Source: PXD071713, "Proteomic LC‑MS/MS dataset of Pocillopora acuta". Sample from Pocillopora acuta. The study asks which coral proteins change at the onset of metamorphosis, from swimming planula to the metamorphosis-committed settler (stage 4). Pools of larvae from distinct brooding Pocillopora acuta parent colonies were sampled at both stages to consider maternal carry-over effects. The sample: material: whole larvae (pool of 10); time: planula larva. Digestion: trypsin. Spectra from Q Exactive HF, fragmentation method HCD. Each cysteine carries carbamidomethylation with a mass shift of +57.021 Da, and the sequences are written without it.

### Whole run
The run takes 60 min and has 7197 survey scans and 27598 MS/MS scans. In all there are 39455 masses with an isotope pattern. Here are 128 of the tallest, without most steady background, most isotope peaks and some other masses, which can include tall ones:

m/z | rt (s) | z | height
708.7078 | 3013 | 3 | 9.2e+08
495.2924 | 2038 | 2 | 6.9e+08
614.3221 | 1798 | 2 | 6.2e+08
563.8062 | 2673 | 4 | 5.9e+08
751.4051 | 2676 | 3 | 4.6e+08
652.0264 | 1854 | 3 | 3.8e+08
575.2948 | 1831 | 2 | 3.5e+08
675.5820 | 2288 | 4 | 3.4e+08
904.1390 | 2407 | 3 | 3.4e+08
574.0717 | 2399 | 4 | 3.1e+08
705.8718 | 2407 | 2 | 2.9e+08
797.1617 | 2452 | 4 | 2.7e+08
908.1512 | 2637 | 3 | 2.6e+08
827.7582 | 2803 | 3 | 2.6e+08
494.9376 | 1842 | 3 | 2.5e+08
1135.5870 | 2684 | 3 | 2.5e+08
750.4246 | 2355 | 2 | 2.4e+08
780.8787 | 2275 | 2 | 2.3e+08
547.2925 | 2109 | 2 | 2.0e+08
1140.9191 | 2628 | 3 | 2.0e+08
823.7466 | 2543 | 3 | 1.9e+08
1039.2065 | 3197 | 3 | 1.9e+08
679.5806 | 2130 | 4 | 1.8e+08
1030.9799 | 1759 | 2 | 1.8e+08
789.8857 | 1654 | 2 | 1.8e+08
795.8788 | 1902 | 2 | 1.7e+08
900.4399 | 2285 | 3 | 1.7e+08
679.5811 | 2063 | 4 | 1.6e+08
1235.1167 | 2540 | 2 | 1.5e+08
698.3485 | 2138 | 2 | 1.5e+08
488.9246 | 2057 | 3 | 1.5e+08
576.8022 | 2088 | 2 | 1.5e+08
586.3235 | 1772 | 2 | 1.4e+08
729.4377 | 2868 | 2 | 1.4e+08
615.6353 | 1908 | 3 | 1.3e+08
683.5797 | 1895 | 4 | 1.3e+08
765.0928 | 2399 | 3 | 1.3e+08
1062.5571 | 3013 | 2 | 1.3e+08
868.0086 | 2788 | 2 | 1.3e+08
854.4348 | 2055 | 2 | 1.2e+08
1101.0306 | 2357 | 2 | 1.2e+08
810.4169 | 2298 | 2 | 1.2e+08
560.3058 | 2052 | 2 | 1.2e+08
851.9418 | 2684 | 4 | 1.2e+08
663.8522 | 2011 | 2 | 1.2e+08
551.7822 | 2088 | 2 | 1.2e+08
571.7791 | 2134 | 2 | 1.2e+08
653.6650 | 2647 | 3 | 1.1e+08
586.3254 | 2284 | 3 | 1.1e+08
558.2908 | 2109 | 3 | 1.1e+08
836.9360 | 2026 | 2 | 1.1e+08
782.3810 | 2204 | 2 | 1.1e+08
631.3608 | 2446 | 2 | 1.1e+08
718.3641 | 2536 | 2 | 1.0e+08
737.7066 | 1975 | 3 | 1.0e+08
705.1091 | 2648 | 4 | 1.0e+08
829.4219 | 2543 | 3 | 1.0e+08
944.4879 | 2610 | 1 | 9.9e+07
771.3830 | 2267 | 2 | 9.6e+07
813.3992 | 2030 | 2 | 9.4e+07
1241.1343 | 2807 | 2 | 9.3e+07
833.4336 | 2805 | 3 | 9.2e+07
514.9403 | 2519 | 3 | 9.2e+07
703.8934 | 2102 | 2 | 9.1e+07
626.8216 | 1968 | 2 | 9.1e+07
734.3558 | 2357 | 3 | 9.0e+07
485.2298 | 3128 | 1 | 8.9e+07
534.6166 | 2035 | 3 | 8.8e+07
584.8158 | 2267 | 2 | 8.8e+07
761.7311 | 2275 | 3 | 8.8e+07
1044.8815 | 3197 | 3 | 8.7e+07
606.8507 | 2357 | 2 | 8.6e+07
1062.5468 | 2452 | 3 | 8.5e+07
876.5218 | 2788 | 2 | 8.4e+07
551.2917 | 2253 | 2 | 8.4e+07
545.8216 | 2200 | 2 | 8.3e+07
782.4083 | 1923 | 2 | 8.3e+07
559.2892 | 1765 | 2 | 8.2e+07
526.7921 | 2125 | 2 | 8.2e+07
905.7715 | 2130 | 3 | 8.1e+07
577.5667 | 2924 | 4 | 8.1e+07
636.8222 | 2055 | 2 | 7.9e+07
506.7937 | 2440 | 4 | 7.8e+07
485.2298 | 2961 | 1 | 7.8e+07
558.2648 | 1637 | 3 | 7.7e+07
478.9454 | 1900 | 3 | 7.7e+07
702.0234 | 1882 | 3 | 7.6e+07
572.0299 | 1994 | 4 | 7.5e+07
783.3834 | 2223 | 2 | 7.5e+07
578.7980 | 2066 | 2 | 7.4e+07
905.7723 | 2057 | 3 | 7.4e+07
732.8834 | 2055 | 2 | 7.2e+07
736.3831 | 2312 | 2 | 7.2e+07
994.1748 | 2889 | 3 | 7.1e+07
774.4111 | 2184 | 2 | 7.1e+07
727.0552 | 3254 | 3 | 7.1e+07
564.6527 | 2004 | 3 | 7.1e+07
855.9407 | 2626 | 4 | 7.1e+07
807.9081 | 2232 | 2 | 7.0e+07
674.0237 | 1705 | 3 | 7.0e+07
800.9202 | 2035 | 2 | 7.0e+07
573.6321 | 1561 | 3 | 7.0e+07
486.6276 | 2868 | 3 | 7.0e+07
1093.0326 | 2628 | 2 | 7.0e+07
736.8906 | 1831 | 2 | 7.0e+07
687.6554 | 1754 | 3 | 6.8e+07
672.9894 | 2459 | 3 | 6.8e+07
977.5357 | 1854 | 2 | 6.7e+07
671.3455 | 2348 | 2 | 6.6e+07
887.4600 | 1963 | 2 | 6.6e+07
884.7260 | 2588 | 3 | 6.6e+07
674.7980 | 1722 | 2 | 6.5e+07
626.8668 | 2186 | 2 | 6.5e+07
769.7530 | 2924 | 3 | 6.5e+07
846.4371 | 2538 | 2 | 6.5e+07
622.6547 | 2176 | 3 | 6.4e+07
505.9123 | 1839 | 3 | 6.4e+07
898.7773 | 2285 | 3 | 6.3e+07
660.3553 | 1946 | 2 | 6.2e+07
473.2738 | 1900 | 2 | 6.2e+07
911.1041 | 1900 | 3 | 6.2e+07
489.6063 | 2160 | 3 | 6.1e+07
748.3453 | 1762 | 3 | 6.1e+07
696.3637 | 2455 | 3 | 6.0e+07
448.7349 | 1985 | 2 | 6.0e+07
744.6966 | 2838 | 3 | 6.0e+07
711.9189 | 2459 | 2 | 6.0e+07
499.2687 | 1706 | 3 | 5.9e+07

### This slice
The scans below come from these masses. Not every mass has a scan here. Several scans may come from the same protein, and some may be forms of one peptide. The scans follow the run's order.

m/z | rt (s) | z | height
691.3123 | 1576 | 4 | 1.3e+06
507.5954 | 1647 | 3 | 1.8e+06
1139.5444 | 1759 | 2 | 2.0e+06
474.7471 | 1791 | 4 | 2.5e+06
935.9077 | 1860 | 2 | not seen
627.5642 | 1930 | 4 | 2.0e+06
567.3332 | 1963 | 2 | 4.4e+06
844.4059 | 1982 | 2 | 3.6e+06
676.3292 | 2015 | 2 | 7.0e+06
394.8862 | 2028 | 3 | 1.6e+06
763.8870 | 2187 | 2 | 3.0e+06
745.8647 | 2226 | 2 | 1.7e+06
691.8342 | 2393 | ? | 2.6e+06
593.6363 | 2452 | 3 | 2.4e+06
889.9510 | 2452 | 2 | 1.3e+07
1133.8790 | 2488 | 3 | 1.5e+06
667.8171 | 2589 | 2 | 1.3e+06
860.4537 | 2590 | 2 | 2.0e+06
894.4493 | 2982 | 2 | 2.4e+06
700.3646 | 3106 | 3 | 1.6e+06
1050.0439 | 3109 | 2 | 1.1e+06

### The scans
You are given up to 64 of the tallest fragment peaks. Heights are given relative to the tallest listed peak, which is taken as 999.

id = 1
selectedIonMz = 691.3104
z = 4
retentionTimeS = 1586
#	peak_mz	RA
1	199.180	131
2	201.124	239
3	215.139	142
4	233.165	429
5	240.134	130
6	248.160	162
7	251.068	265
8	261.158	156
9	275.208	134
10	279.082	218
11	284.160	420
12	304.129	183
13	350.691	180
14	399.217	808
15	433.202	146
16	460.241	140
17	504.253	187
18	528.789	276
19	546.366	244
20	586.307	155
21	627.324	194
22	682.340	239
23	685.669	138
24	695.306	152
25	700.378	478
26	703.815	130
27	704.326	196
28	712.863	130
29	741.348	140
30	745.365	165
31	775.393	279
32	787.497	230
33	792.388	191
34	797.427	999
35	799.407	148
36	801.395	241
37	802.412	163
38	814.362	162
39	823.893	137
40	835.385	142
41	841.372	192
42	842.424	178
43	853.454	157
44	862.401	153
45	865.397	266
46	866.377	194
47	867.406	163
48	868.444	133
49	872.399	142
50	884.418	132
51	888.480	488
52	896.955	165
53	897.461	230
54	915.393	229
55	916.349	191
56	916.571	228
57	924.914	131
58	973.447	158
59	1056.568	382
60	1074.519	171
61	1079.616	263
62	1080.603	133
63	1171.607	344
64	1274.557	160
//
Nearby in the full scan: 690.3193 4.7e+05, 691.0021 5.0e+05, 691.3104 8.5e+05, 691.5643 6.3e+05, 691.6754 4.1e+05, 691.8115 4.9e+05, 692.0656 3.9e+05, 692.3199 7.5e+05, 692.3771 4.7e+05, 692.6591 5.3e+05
Plausible peptides:
1. IFSEHDADNSGTM(+15.99)DM(+15.99)YELQSALKK (prob. 0.90)
Protein: a variant or close relative of Calpain catalytic domain-containing protein (pdam_00019720, A0A3M6TZA6, Pocillopora damicornis)
Peaks accounted for:
275.208 → y2
546.366 → y5
787.497 → y7
1079.616 → y9
823.893 → y14(2+)
867.406 → y15(2+)
261.158 → b2
915.393 → b8
973.447 → y17-NH3(2+)
233.165 → a2

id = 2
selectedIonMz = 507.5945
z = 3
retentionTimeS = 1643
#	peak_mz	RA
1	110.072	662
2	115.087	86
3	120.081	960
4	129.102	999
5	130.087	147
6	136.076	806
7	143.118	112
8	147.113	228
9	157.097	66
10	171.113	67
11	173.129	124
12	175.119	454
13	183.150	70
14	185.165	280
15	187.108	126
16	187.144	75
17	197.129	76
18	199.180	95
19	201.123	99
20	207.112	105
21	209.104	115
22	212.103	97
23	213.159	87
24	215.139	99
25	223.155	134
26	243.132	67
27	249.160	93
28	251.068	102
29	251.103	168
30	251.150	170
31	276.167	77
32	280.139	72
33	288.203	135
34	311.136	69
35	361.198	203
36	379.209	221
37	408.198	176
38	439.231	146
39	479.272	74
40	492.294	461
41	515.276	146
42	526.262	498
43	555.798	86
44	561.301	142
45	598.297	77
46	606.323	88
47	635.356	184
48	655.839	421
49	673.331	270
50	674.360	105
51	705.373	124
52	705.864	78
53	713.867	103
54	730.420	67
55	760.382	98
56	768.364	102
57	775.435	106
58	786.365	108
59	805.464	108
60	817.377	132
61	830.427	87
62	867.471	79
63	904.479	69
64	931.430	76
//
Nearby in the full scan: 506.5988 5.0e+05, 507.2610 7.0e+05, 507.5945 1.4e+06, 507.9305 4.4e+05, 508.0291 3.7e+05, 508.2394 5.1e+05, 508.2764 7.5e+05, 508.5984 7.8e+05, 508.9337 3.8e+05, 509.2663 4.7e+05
Plausible peptides:
1. HIQLPNGSFSYTR via the M+1 peak (prob. 0.98)
Protein: Aldehyde dehydrogenase domain-containing protein (pdam_00007016, A0A3M6UUU3, Pocillopora damicornis)
Peaks accounted for:
175.119 → y1
276.167 → y2
439.231 → y3
526.262 → y4
673.331 → y5
817.377 → y7
931.430 → y8
251.150 → b2
379.209 → b3
492.294 → b4
361.198 → b3-H2O
223.155 → a2
760.382 → prec(2+)
212.103 → internal PN
251.103 → internal SY
110.072 → Imm-H
120.081 → Imm-F
136.076 → Imm-Y

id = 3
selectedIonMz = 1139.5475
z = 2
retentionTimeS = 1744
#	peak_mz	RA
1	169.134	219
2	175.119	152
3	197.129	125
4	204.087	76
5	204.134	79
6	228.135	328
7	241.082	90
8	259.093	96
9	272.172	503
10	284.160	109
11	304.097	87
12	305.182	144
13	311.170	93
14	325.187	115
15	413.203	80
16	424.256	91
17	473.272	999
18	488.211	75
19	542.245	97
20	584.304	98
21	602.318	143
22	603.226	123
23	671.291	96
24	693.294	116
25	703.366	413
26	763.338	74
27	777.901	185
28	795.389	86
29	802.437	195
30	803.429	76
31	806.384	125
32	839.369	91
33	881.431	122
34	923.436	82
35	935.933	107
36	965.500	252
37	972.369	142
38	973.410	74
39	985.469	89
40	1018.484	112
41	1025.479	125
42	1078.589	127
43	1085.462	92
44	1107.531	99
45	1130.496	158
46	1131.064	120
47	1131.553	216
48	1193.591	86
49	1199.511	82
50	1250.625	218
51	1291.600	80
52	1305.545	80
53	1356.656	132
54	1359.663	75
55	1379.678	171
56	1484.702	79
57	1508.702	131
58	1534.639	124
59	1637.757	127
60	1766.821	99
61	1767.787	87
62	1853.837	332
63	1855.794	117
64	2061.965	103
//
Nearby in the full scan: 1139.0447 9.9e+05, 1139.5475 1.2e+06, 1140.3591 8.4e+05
Plausible peptides:
1. INPVSEEEEGDIYVTEPATGK via the M+1 peak (prob. 0.99)
Protein: Aldehyde dehydrogenase domain-containing protein (pdam_00007016, A0A3M6UUU3, Pocillopora damicornis)
Peaks accounted for:
204.134 → y2
305.182 → y3
473.272 → y5
602.318 → y6
703.366 → y7
802.437 → y8
965.500 → y9
1078.589 → y10
1193.591 → y11
1250.625 → y12
1379.678 → y13
1508.702 → y14
1637.757 → y15
1766.821 → y16
1853.837 → y17
1025.479 → y19(2+)
228.135 → b2
325.187 → b3
424.256 → b4
1199.511 → b11
584.304 → y6-H2O
169.134 → internal PV-CO
197.129 → internal PV
241.082 → internal EE-H2O
259.093 → internal EE
284.160 → internal PVS
311.170 → internal NPV
413.203 → internal PVSE
542.245 → internal PVSEE
671.291 → internal PVSEEE

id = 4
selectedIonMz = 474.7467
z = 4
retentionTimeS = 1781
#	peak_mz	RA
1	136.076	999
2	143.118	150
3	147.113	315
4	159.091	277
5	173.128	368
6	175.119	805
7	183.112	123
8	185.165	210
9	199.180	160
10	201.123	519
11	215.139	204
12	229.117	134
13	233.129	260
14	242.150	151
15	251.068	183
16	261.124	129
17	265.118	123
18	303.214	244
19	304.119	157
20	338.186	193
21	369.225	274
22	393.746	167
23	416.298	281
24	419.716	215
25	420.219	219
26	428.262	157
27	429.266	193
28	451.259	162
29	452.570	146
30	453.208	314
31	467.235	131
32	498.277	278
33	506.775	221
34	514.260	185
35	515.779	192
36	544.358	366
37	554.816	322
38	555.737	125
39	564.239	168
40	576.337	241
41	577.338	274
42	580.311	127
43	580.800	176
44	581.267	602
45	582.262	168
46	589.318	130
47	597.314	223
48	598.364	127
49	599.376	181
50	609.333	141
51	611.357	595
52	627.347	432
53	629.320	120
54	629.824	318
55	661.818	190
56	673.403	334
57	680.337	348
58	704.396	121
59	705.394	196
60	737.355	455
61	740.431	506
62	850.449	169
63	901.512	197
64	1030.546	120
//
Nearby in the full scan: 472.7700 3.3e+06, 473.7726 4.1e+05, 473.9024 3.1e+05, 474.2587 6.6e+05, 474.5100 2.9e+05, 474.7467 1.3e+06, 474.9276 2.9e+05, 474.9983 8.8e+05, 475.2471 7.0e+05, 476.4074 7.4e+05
Plausible peptides:
1. PYKQWYEDLEQIKR (prob. 0.99)
Protein: Calpain catalytic domain-containing protein (pdam_00019720, A0A3M6TZA6, Pocillopora damicornis)
Peaks accounted for:
175.119 → y1
303.214 → y2
416.298 → y3
544.358 → y4
673.403 → y5
393.746 → y6(2+)
901.512 → y7
451.259 → y7(2+)
1030.546 → y8
515.779 → y8(2+)
597.314 → y9(2+)
261.124 → b2
506.775 → y8-H2O(2+)
233.129 → a2
136.076 → Imm-Y
159.091 → Imm-W

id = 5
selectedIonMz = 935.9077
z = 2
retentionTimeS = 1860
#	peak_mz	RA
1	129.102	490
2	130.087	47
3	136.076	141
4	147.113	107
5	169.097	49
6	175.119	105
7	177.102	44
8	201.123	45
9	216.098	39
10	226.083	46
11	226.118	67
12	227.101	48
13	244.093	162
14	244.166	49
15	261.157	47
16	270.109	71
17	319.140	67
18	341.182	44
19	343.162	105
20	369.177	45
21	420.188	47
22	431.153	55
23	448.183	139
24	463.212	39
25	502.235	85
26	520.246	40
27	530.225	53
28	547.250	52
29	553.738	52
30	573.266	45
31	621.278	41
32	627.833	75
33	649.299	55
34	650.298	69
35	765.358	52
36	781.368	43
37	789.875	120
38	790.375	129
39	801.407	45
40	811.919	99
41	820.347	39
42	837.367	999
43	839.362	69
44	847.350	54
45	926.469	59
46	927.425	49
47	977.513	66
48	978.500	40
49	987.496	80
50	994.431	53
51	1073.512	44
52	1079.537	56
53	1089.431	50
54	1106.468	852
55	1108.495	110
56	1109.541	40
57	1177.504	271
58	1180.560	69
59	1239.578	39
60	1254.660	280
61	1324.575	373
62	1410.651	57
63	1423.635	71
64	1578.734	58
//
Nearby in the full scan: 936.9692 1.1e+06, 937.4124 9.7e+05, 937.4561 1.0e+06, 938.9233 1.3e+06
Plausible peptides:
1. GFNEVFAPGDPNYCQR (prob. 0.90)
Protein: Sushi, von Willebrand factor type A, EGF and pentraxin domain-containing protein 1 (pdam_00014858, A0A3M6THX7, Pocillopora damicornis)
Peaks accounted for:
175.119 → y1
463.212 → y3
837.367 → y6
1106.468 → y9
553.738 → y9(2+)
1177.504 → y10
1324.575 → y11
1423.635 → y12
319.140 → b3
448.183 → b4
547.250 → b5
765.358 → b7
820.347 → y6-NH3
431.153 → b4-NH3
530.225 → b5-NH3
177.102 → a2
420.188 → a4
169.097 → internal AP
216.098 → internal NE-CO
226.083 → internal NE-H2O
226.118 → internal APG
244.093 → internal NE
270.109 → internal PGD
343.162 → internal NEV
136.076 → Imm-Y

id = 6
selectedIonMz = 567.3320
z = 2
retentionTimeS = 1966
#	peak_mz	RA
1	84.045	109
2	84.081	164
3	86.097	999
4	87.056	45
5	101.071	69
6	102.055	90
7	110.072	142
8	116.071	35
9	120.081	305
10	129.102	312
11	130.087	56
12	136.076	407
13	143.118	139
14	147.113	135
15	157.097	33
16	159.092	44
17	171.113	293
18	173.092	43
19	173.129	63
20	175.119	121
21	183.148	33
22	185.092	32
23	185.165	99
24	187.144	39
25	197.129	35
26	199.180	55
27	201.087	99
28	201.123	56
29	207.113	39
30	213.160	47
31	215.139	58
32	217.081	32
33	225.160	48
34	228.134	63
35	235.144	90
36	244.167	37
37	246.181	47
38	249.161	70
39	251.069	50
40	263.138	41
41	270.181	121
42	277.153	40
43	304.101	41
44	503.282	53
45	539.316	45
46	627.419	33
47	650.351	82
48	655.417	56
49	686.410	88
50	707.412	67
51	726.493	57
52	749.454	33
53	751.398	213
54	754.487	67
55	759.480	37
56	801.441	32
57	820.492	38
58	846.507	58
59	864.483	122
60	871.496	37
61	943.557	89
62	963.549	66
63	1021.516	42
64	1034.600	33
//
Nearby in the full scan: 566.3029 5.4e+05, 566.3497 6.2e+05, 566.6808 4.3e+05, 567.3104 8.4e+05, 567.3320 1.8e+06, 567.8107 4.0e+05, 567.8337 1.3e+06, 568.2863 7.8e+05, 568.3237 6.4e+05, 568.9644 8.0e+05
Plausible peptides:
1. VAVITFGAEVK (prob. 0.99)
Protein: Sushi, von Willebrand factor type A, EGF and pentraxin domain-containing protein 1 (pdam_00014858, A0A3M6THX7, Pocillopora damicornis)
Peaks accounted for:
147.113 → y1
246.181 → y2
503.282 → y5
650.351 → y6
751.398 → y7
864.483 → y8
963.549 → y9
171.113 → b2
270.181 → b3
129.102 → y1-H2O
130.087 → y1-NH3
143.118 → a2
173.092 → internal AE-CO
185.165 → internal VI-CO
187.144 → internal IT-CO
197.129 → internal IT-H2O
201.087 → internal AE
213.160 → internal VI
215.139 → internal IT
84.045 → Imm-E-H2O
84.081 → Imm-K-NH3
86.097 → Imm-L/I
102.055 → Imm-E
120.081 → Imm-F

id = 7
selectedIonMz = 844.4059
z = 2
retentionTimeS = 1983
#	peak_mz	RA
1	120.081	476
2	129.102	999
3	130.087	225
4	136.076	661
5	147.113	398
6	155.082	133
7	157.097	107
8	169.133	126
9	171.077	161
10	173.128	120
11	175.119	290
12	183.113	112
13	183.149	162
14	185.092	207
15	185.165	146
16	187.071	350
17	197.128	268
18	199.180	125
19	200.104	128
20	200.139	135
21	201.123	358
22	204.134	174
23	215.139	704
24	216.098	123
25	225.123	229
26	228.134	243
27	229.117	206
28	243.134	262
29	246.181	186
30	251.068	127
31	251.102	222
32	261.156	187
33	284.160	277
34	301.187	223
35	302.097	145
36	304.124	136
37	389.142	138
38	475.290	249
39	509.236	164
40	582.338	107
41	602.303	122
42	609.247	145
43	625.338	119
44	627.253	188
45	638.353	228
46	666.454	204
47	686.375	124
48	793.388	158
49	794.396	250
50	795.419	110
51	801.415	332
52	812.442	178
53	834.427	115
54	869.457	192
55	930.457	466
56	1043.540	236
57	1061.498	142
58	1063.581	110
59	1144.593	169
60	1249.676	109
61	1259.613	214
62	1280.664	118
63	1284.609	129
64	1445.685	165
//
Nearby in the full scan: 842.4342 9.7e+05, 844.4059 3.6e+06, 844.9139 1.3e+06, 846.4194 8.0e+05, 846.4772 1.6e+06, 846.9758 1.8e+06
Plausible peptides:
1. ELGEDTIEYYTQVK (prob. 0.99)
Protein: Aldehyde dehydrogenase domain-containing protein (pdam_00007016, A0A3M6UUU3, Pocillopora damicornis)
Peaks accounted for:
147.113 → y1
246.181 → y2
475.290 → y4
638.353 → y5
801.415 → y6
930.457 → y7
1043.540 → y8
1144.593 → y9
1259.613 → y10
1445.685 → y12
243.134 → b2
129.102 → y1-H2O
130.087 → y1-NH3
225.123 → b2-H2O
215.139 → a2
302.097 → internal GED
136.076 → Imm-Y

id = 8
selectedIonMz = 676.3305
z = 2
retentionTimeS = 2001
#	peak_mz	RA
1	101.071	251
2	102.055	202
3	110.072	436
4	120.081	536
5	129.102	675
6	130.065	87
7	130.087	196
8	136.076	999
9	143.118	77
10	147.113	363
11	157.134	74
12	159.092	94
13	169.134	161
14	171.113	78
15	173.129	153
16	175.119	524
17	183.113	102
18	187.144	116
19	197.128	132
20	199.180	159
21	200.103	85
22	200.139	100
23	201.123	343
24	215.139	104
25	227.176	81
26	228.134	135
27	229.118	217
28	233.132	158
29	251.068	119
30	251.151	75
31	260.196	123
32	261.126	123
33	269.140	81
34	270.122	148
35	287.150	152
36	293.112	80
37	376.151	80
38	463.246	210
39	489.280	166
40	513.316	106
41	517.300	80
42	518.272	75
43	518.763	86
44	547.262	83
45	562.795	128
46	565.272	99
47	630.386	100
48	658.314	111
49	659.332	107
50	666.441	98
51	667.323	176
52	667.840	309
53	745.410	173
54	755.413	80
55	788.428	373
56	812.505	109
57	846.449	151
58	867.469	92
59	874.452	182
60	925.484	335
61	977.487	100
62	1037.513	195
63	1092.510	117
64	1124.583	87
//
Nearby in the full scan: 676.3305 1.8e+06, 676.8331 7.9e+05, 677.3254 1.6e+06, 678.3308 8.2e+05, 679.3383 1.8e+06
Plausible peptides:
1. QWYEDLEQIK (prob. 0.99)
Protein: Calpain catalytic domain-containing protein (pdam_00019720, A0A3M6TZA6, Pocillopora damicornis)
Peaks accounted for:
147.113 → y1
260.196 → y2
517.300 → y4
630.386 → y5
745.410 → y6
874.452 → y7
1037.513 → y8
129.102 → y1-H2O
130.087 → y1-NH3
101.071 → a1
287.150 → a2
667.323 → prec-H2O(2+)
102.055 → Imm-E
136.076 → Imm-Y
159.092 → Imm-W

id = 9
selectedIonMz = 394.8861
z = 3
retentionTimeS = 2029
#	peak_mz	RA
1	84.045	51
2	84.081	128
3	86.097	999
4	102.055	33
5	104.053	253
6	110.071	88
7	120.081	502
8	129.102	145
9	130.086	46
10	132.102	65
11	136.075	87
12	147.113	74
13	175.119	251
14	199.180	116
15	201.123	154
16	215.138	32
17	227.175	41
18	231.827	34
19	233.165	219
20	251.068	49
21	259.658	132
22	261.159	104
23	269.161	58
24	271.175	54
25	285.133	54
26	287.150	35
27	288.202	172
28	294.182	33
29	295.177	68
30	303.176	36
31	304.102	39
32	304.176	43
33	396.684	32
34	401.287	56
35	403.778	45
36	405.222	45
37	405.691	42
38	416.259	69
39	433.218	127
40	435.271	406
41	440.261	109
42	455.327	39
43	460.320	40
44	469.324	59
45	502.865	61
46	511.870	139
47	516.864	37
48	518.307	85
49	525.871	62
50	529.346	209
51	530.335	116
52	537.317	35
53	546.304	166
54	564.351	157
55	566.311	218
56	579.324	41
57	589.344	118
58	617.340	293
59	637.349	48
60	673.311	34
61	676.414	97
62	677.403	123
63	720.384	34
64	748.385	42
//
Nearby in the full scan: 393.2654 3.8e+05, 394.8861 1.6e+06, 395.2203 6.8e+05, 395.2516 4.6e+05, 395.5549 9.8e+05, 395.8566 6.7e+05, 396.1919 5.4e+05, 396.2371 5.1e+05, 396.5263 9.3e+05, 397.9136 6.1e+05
Plausible peptides:
1. FRELAMFIR (prob. 0.99)
Protein: Sushi, von Willebrand factor type A, EGF and pentraxin domain-containing protein 1 (pdam_00014858, A0A3M6THX7, Pocillopora damicornis)
Peaks accounted for:
175.119 → y1
288.202 → y2
435.271 → y3
566.311 → y4
637.349 → y5
304.176 → b2
433.218 → b3
546.304 → b4
617.340 → b5
748.385 → b6
271.175 → y2-NH3
287.150 → b2-NH3
405.222 → a3
518.307 → a4
589.344 → a5
720.384 → a6
233.165 → internal FI-CO
261.159 → internal FI
84.045 → Imm-E-H2O
86.097 → Imm-L/I
102.055 → Imm-E
104.053 → Imm-M
120.081 → Imm-F

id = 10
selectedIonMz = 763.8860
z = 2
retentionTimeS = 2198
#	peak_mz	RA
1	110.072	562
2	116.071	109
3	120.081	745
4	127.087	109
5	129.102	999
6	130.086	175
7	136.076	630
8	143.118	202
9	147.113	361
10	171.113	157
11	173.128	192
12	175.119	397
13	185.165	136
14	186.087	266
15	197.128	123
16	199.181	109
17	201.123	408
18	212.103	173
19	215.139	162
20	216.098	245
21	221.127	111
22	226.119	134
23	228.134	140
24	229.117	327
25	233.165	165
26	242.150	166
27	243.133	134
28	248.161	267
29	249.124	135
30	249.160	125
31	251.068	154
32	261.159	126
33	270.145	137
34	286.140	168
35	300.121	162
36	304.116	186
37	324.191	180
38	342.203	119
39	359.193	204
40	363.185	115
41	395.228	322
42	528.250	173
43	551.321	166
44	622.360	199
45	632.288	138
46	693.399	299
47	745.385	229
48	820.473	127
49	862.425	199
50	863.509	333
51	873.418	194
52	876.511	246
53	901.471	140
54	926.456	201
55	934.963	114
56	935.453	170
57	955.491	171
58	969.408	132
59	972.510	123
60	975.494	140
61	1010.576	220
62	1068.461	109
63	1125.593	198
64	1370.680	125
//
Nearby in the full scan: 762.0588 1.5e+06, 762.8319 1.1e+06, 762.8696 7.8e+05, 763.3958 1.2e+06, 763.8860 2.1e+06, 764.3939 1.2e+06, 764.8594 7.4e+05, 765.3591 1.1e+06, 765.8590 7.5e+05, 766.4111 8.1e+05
Plausible peptides:
1. ANNTDFGLAAGVFTK via the M+1 peak (prob. 0.95)
Protein: Aldehyde dehydrogenase domain-containing protein (pdam_00007016, A0A3M6UUU3, Pocillopora damicornis)
Peaks accounted for:
147.113 → y1
248.161 → y2
395.228 → y3
551.321 → y5
622.360 → y6
693.399 → y7
863.509 → y9
1010.576 → y10
1125.593 → y11
186.087 → b2
129.102 → y1-H2O
130.086 → y1-NH3
228.134 → internal AGV
242.150 → internal GLA
120.081 → Imm-F

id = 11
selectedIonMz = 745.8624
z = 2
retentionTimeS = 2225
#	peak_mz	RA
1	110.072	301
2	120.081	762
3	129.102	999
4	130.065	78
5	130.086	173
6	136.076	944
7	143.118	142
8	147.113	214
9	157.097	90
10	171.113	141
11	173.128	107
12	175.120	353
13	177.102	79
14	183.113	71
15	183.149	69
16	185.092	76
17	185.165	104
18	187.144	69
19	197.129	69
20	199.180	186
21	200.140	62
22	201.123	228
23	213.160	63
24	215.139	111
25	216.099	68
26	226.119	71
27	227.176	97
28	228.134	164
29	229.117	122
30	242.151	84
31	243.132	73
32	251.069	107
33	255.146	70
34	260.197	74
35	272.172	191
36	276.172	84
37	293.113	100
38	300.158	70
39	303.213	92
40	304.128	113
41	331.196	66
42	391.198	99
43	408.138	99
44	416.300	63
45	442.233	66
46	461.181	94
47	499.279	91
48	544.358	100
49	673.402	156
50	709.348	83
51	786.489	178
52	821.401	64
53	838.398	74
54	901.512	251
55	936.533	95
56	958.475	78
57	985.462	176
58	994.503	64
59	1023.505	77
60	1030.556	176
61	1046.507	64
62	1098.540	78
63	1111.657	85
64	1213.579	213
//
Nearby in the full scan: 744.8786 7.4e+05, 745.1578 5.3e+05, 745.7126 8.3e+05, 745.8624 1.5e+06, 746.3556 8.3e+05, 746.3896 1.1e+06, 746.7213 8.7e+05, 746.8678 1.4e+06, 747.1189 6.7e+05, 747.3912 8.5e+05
Compared with scan 4, this peptide measures about 405.25 Da lighter. The peaks in common include that scan's y1, y2, y3, y4, y5, y7 and y8.
Plausible peptides:
1. (-17.03)-QWYEDLEQIKR (prob. 0.90)
Protein: Calpain catalytic domain-containing protein (pdam_00019720, A0A3M6TZA6, Pocillopora damicornis)
Peaks accounted for:
175.120 → y1
303.213 → y2
416.300 → y3
544.358 → y4
673.402 → y5
786.489 → y6
901.512 → y7
1030.556 → y8
461.181 → b3
408.138 → internal YED
136.076 → Imm-Y
Probably mixed in: FKDIFEEIYER/2 at m/z 744.87, with b2 276.172, b3 391.198, y6 838.398, y7 985.462, y9 1213.579

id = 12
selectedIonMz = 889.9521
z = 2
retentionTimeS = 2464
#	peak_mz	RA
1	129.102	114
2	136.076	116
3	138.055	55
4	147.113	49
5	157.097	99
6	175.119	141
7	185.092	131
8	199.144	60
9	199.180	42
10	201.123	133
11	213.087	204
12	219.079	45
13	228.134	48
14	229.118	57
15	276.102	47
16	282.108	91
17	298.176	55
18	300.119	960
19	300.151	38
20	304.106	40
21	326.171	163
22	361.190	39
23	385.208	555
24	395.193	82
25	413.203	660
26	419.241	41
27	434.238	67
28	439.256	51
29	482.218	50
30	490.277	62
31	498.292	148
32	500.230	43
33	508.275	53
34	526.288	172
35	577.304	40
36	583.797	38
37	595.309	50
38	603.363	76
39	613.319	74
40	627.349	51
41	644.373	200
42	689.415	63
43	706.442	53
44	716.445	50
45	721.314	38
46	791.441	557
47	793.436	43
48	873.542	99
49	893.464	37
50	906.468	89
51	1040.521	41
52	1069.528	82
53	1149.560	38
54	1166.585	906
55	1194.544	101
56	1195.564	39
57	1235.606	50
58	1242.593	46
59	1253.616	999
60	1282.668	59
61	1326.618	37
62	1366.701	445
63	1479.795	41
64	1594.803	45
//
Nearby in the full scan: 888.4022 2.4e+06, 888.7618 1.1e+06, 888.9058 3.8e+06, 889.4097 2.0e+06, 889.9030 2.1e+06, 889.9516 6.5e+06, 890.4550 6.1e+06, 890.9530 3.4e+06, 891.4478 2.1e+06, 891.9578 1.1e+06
Plausible peptides:
1. SPDIISPYDFPIGTTR (prob. 0.99)
Protein: Sushi, von Willebrand factor type A, EGF and pentraxin domain-containing protein 1 (pdam_00014858, A0A3M6THX7, Pocillopora damicornis)
Peaks accounted for:
175.119 → y1
434.238 → y4
644.373 → y6
791.441 → y7
906.468 → y8
1069.528 → y9
1166.585 → y10
583.797 → y10(2+)
1253.616 → y11
1366.701 → y12
1479.795 → y13
1594.803 → y14
185.092 → b2
300.119 → b3
413.203 → b4
526.288 → b5
613.319 → b6
627.349 → y6-NH3
1149.560 → y10-NH3
1235.606 → y11-H2O
282.108 → b3-H2O
395.193 → b4-H2O
508.275 → b5-H2O
595.309 → b6-H2O
157.097 → a2
385.208 → a4
498.292 → a5
201.123 → internal IS
213.087 → internal PD
229.118 → internal DI
298.176 → internal ISP
326.171 → internal PDI
439.256 → internal PDII
136.076 → Imm-Y

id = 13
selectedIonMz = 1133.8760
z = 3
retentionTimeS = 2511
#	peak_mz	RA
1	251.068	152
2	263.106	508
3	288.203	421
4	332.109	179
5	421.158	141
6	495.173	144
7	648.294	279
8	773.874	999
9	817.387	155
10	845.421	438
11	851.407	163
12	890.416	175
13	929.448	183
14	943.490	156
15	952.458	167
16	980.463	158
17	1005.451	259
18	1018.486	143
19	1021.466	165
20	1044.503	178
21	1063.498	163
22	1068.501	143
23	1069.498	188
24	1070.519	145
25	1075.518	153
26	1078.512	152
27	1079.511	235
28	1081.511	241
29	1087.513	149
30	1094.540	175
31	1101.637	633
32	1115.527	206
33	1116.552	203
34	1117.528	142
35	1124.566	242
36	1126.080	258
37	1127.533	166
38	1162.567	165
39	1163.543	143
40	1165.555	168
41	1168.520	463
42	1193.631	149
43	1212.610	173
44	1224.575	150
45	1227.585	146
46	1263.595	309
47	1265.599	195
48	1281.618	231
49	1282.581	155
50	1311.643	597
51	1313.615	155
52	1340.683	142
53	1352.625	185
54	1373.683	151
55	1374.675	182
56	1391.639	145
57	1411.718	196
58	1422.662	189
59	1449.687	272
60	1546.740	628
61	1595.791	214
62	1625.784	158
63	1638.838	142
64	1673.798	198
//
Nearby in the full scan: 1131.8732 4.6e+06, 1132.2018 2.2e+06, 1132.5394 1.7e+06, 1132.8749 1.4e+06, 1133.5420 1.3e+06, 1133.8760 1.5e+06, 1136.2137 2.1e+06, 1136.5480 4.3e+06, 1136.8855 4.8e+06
Plausible peptides:
1. AGLTQSCVYTVTVLDNEPPAIYCPQNMEVK via the M+2 peak (prob. 0.80)
2. AGLTQSCVYTVTVLDN(+0.98)EPPAIYCPQNMEVK via the M+1 peak (prob. 0.05)
Protein: Sushi, von Willebrand factor type A, EGF and pentraxin domain-containing protein 1 (pdam_00014858, A0A3M6THX7, Pocillopora damicornis)
Peaks accounted for, taking the likeliest candidate:
845.421 → y7
1005.451 → y8
1168.520 → y9
1352.625 → y11
1449.687 → y12
1546.740 → y13
773.874 → y13(2+)
817.387 → b8
980.463 → b9
1081.511 → b10
1281.618 → b12
1063.498 → b10-H2O
1162.567 → b11-H2O
1163.543 → b11-NH3
1263.595 → b12-H2O
952.458 → a9
1127.533 → prec-NH3(3+)
421.158 → internal YCP

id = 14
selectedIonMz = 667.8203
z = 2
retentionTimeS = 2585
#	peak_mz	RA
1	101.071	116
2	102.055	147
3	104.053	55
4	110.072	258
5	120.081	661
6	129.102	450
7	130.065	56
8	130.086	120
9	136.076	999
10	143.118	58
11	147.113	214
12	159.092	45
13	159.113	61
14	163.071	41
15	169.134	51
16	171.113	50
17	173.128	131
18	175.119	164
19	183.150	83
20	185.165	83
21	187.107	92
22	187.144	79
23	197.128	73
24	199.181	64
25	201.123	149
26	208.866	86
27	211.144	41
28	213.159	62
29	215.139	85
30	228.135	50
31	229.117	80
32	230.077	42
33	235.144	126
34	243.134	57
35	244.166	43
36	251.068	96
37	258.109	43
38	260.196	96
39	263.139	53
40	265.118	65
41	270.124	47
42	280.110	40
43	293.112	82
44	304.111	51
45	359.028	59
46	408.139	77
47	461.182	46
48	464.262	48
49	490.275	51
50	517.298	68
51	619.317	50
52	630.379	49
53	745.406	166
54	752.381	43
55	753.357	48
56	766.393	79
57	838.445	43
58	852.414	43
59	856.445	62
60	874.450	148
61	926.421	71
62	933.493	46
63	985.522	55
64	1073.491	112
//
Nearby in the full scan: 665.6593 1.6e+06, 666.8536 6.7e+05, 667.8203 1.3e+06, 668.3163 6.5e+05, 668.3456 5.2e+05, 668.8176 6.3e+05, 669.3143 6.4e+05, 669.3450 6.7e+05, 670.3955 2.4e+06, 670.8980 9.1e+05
Compared with scan 8, this peptide measures about 17.02 Da lighter. The peaks in common include scan 8's y1, y2, y4, y5, y6 and y7.
Plausible peptides:
1. (-17.03)-QWYEDLEQIK (prob. 0.90)
Protein: Calpain catalytic domain-containing protein (pdam_00019720, A0A3M6TZA6, Pocillopora damicornis)
Peaks accounted for:
147.113 → y1
260.196 → y2
517.298 → y4
630.379 → y5
745.406 → y6
874.450 → y7
461.182 → b3
129.102 → y1-H2O
130.086 → y1-NH3
856.445 → y7-H2O
280.110 → b2-H2O
270.124 → a2
408.139 → internal YED
101.071 → Imm-Q
102.055 → Imm-E
136.076 → Imm-Y
159.092 → Imm-W
Probably mixed in: YVFCFEFPAR/2 at m/z 668.31, with y1 175.119, b2 263.139, y4 490.275, y5 619.317, y7 926.421, y8 1073.491

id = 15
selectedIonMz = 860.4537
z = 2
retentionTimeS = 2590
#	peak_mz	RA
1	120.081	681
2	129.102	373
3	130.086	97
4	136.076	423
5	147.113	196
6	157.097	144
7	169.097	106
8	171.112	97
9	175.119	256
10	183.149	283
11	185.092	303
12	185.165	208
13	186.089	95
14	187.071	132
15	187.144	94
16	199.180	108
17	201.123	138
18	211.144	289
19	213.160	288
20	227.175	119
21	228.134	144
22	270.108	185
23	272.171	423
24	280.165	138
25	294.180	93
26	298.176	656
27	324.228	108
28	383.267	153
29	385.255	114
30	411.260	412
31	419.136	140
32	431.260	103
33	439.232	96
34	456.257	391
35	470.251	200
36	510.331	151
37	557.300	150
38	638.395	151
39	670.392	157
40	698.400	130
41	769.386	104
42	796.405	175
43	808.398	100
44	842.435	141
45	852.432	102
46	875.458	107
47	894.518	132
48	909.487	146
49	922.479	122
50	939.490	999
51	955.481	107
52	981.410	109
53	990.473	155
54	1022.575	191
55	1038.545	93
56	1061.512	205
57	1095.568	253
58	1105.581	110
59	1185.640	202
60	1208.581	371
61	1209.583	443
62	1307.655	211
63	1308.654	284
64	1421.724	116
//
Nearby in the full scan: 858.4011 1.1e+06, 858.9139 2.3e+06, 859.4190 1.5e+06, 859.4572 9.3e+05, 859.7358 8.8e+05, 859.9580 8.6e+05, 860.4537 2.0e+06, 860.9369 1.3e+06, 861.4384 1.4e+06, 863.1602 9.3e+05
Plausible peptides:
1. SPLLVFADSDLENAVK via the M+2 peak (prob. 0.99)
Protein: Aldehyde dehydrogenase domain-containing protein (pdam_00007016, A0A3M6UUU3, Pocillopora damicornis)
Peaks accounted for:
147.113 → y1
431.260 → y4
990.473 → y9
1061.512 → y10
1208.581 → y11
1307.655 → y12
185.092 → b2
298.176 → b3
411.260 → b4
510.331 → b5
129.102 → y1-H2O
130.086 → y1-NH3
280.165 → b3-H2O
157.097 → a2
383.267 → a4
324.228 → internal PLL
120.081 → Imm-F
1209.583 → y11 iso1
1308.654 → y12 iso1

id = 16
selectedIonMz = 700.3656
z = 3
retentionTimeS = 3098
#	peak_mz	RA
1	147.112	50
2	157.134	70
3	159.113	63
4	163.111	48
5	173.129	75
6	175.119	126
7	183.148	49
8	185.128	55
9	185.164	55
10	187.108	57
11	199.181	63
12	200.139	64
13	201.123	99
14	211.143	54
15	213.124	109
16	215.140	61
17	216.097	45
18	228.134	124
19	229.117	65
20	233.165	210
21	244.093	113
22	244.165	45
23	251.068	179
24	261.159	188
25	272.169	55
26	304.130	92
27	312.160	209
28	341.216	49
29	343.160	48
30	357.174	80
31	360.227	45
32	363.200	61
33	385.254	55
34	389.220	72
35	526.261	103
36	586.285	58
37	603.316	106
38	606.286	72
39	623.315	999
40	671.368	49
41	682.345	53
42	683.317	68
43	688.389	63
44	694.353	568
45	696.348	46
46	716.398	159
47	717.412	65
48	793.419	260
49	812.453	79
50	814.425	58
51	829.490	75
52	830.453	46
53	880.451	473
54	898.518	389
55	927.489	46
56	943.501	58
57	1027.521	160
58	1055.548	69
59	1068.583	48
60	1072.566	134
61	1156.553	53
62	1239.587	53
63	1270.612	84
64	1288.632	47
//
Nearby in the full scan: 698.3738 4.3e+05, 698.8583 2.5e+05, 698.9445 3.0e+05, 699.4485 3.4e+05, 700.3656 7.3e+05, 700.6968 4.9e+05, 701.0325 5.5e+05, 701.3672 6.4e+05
Plausible peptides:
1. IFVENLLNEFSVAPYSTR (prob. 0.99)
Protein: Sushi, von Willebrand factor type A, EGF and pentraxin domain-containing protein 1 (pdam_00014858, A0A3M6THX7, Pocillopora damicornis)
Peaks accounted for:
175.119 → y1
363.200 → y3
526.261 → y4
623.315 → y5
312.160 → y5(2+)
694.353 → y6
793.419 → y7
880.451 → y8
1027.521 → y9
1156.553 → y10
1270.612 → y11
261.159 → b2
360.227 → b3
603.316 → b5
716.398 → b6
829.490 → b7
1072.566 → b9
606.286 → y5-NH3
586.285 → b5-NH3
812.453 → b7-NH3
1055.548 → b9-NH3
233.165 → a2
159.113 → internal SV-CO
187.108 → internal SV
200.139 → internal NL-CO
201.123 → internal VE-CO
216.097 → internal EN-CO
228.134 → internal NL
229.117 → internal VE
244.093 → internal EN
341.216 → internal NLL
343.160 → internal VEN
357.174 → internal ENL

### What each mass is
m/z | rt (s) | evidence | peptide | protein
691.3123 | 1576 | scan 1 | IFSEHDADNSGTM(+15.99)DM(+15.99)YELQSALKK | a variant or close relative of Calpain catalytic domain-containing protein (A0A3M6TZA6)
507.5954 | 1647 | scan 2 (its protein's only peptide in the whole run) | HIQLPNGSFSYTR via the M+1 peak | Aldehyde dehydrogenase domain-containing protein (A0A3M6UUU3) (rests on one peptide)
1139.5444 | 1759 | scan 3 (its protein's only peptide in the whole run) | INPVSEEEEGDIYVTEPATGK via the M+1 peak | Aldehyde dehydrogenase domain-containing protein (A0A3M6UUU3) (rests on one peptide)
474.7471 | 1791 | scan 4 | PYKQWYEDLEQIKR | Calpain catalytic domain-containing protein (A0A3M6TZA6)
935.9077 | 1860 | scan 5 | GFNEVFAPGDPNYCQR | Sushi, von Willebrand factor type A, EGF and pentraxin domain-containing protein 1 (A0A3M6THX7)
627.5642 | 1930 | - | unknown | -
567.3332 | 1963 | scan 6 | VAVITFGAEVK | Sushi, von Willebrand factor type A, EGF and pentraxin domain-containing protein 1 (A0A3M6THX7)
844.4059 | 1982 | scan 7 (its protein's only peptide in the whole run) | ELGEDTIEYYTQVK | Aldehyde dehydrogenase domain-containing protein (A0A3M6UUU3) (rests on one peptide)
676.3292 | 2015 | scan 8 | QWYEDLEQIK | Calpain catalytic domain-containing protein (A0A3M6TZA6)
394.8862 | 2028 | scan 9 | FRELAMFIR | Sushi, von Willebrand factor type A, EGF and pentraxin domain-containing protein 1 (A0A3M6THX7)
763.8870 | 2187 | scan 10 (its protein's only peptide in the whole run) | ANNTDFGLAAGVFTK via the M+1 peak | Aldehyde dehydrogenase domain-containing protein (A0A3M6UUU3) (rests on one peptide)
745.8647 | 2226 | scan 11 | (-17.03)-QWYEDLEQIKR | Calpain catalytic domain-containing protein (A0A3M6TZA6)
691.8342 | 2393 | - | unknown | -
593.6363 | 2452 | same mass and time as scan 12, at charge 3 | SPDIISPYDFPIGTTR | Sushi, von Willebrand factor type A, EGF and pentraxin domain-containing protein 1 (A0A3M6THX7)
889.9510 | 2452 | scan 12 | SPDIISPYDFPIGTTR | Sushi, von Willebrand factor type A, EGF and pentraxin domain-containing protein 1 (A0A3M6THX7)
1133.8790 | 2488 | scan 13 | AGLTQSCVYTVTVLDNEPPAIYCPQNMEVK via the M+2 peak (uncertain) | Sushi, von Willebrand factor type A, EGF and pentraxin domain-containing protein 1 (A0A3M6THX7)
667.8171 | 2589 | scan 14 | (-17.03)-QWYEDLEQIK | Calpain catalytic domain-containing protein (A0A3M6TZA6)
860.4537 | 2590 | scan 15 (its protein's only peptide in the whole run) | SPLLVFADSDLENAVK via the M+2 peak | Aldehyde dehydrogenase domain-containing protein (A0A3M6UUU3) (rests on one peptide)
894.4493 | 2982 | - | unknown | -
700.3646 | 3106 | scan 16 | IFVENLLNEFSVAPYSTR | Sushi, von Willebrand factor type A, EGF and pentraxin domain-containing protein 1 (A0A3M6THX7)
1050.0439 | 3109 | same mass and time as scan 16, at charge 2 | IFVENLLNEFSVAPYSTR | Sushi, von Willebrand factor type A, EGF and pentraxin domain-containing protein 1 (A0A3M6THX7)

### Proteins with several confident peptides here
- Scans 1, 4, 8, 11 and 14: 4 peptides of Calpain catalytic domain-containing protein (pdam_00019720, A0A3M6TZA6, Pocillopora damicornis) or of its close relatives.
- Scans 2, 3, 7, 10 and 15: 5 peptides of Aldehyde dehydrogenase domain-containing protein (pdam_00007016, A0A3M6UUU3, Pocillopora damicornis). These scans cover residues 44-64, 157-169, 285-300, 438-452 and 494-507 of its 520 residues.
- Scans 5, 6, 9, 12, 13 and 16: 6 peptides of Sushi, von Willebrand factor type A, EGF and pentraxin domain-containing protein 1 (pdam_00014858, A0A3M6THX7, Pocillopora damicornis). These scans cover residues 65-93, 219-227, 538-553, 562-591 and 766-781 of its 2348 residues.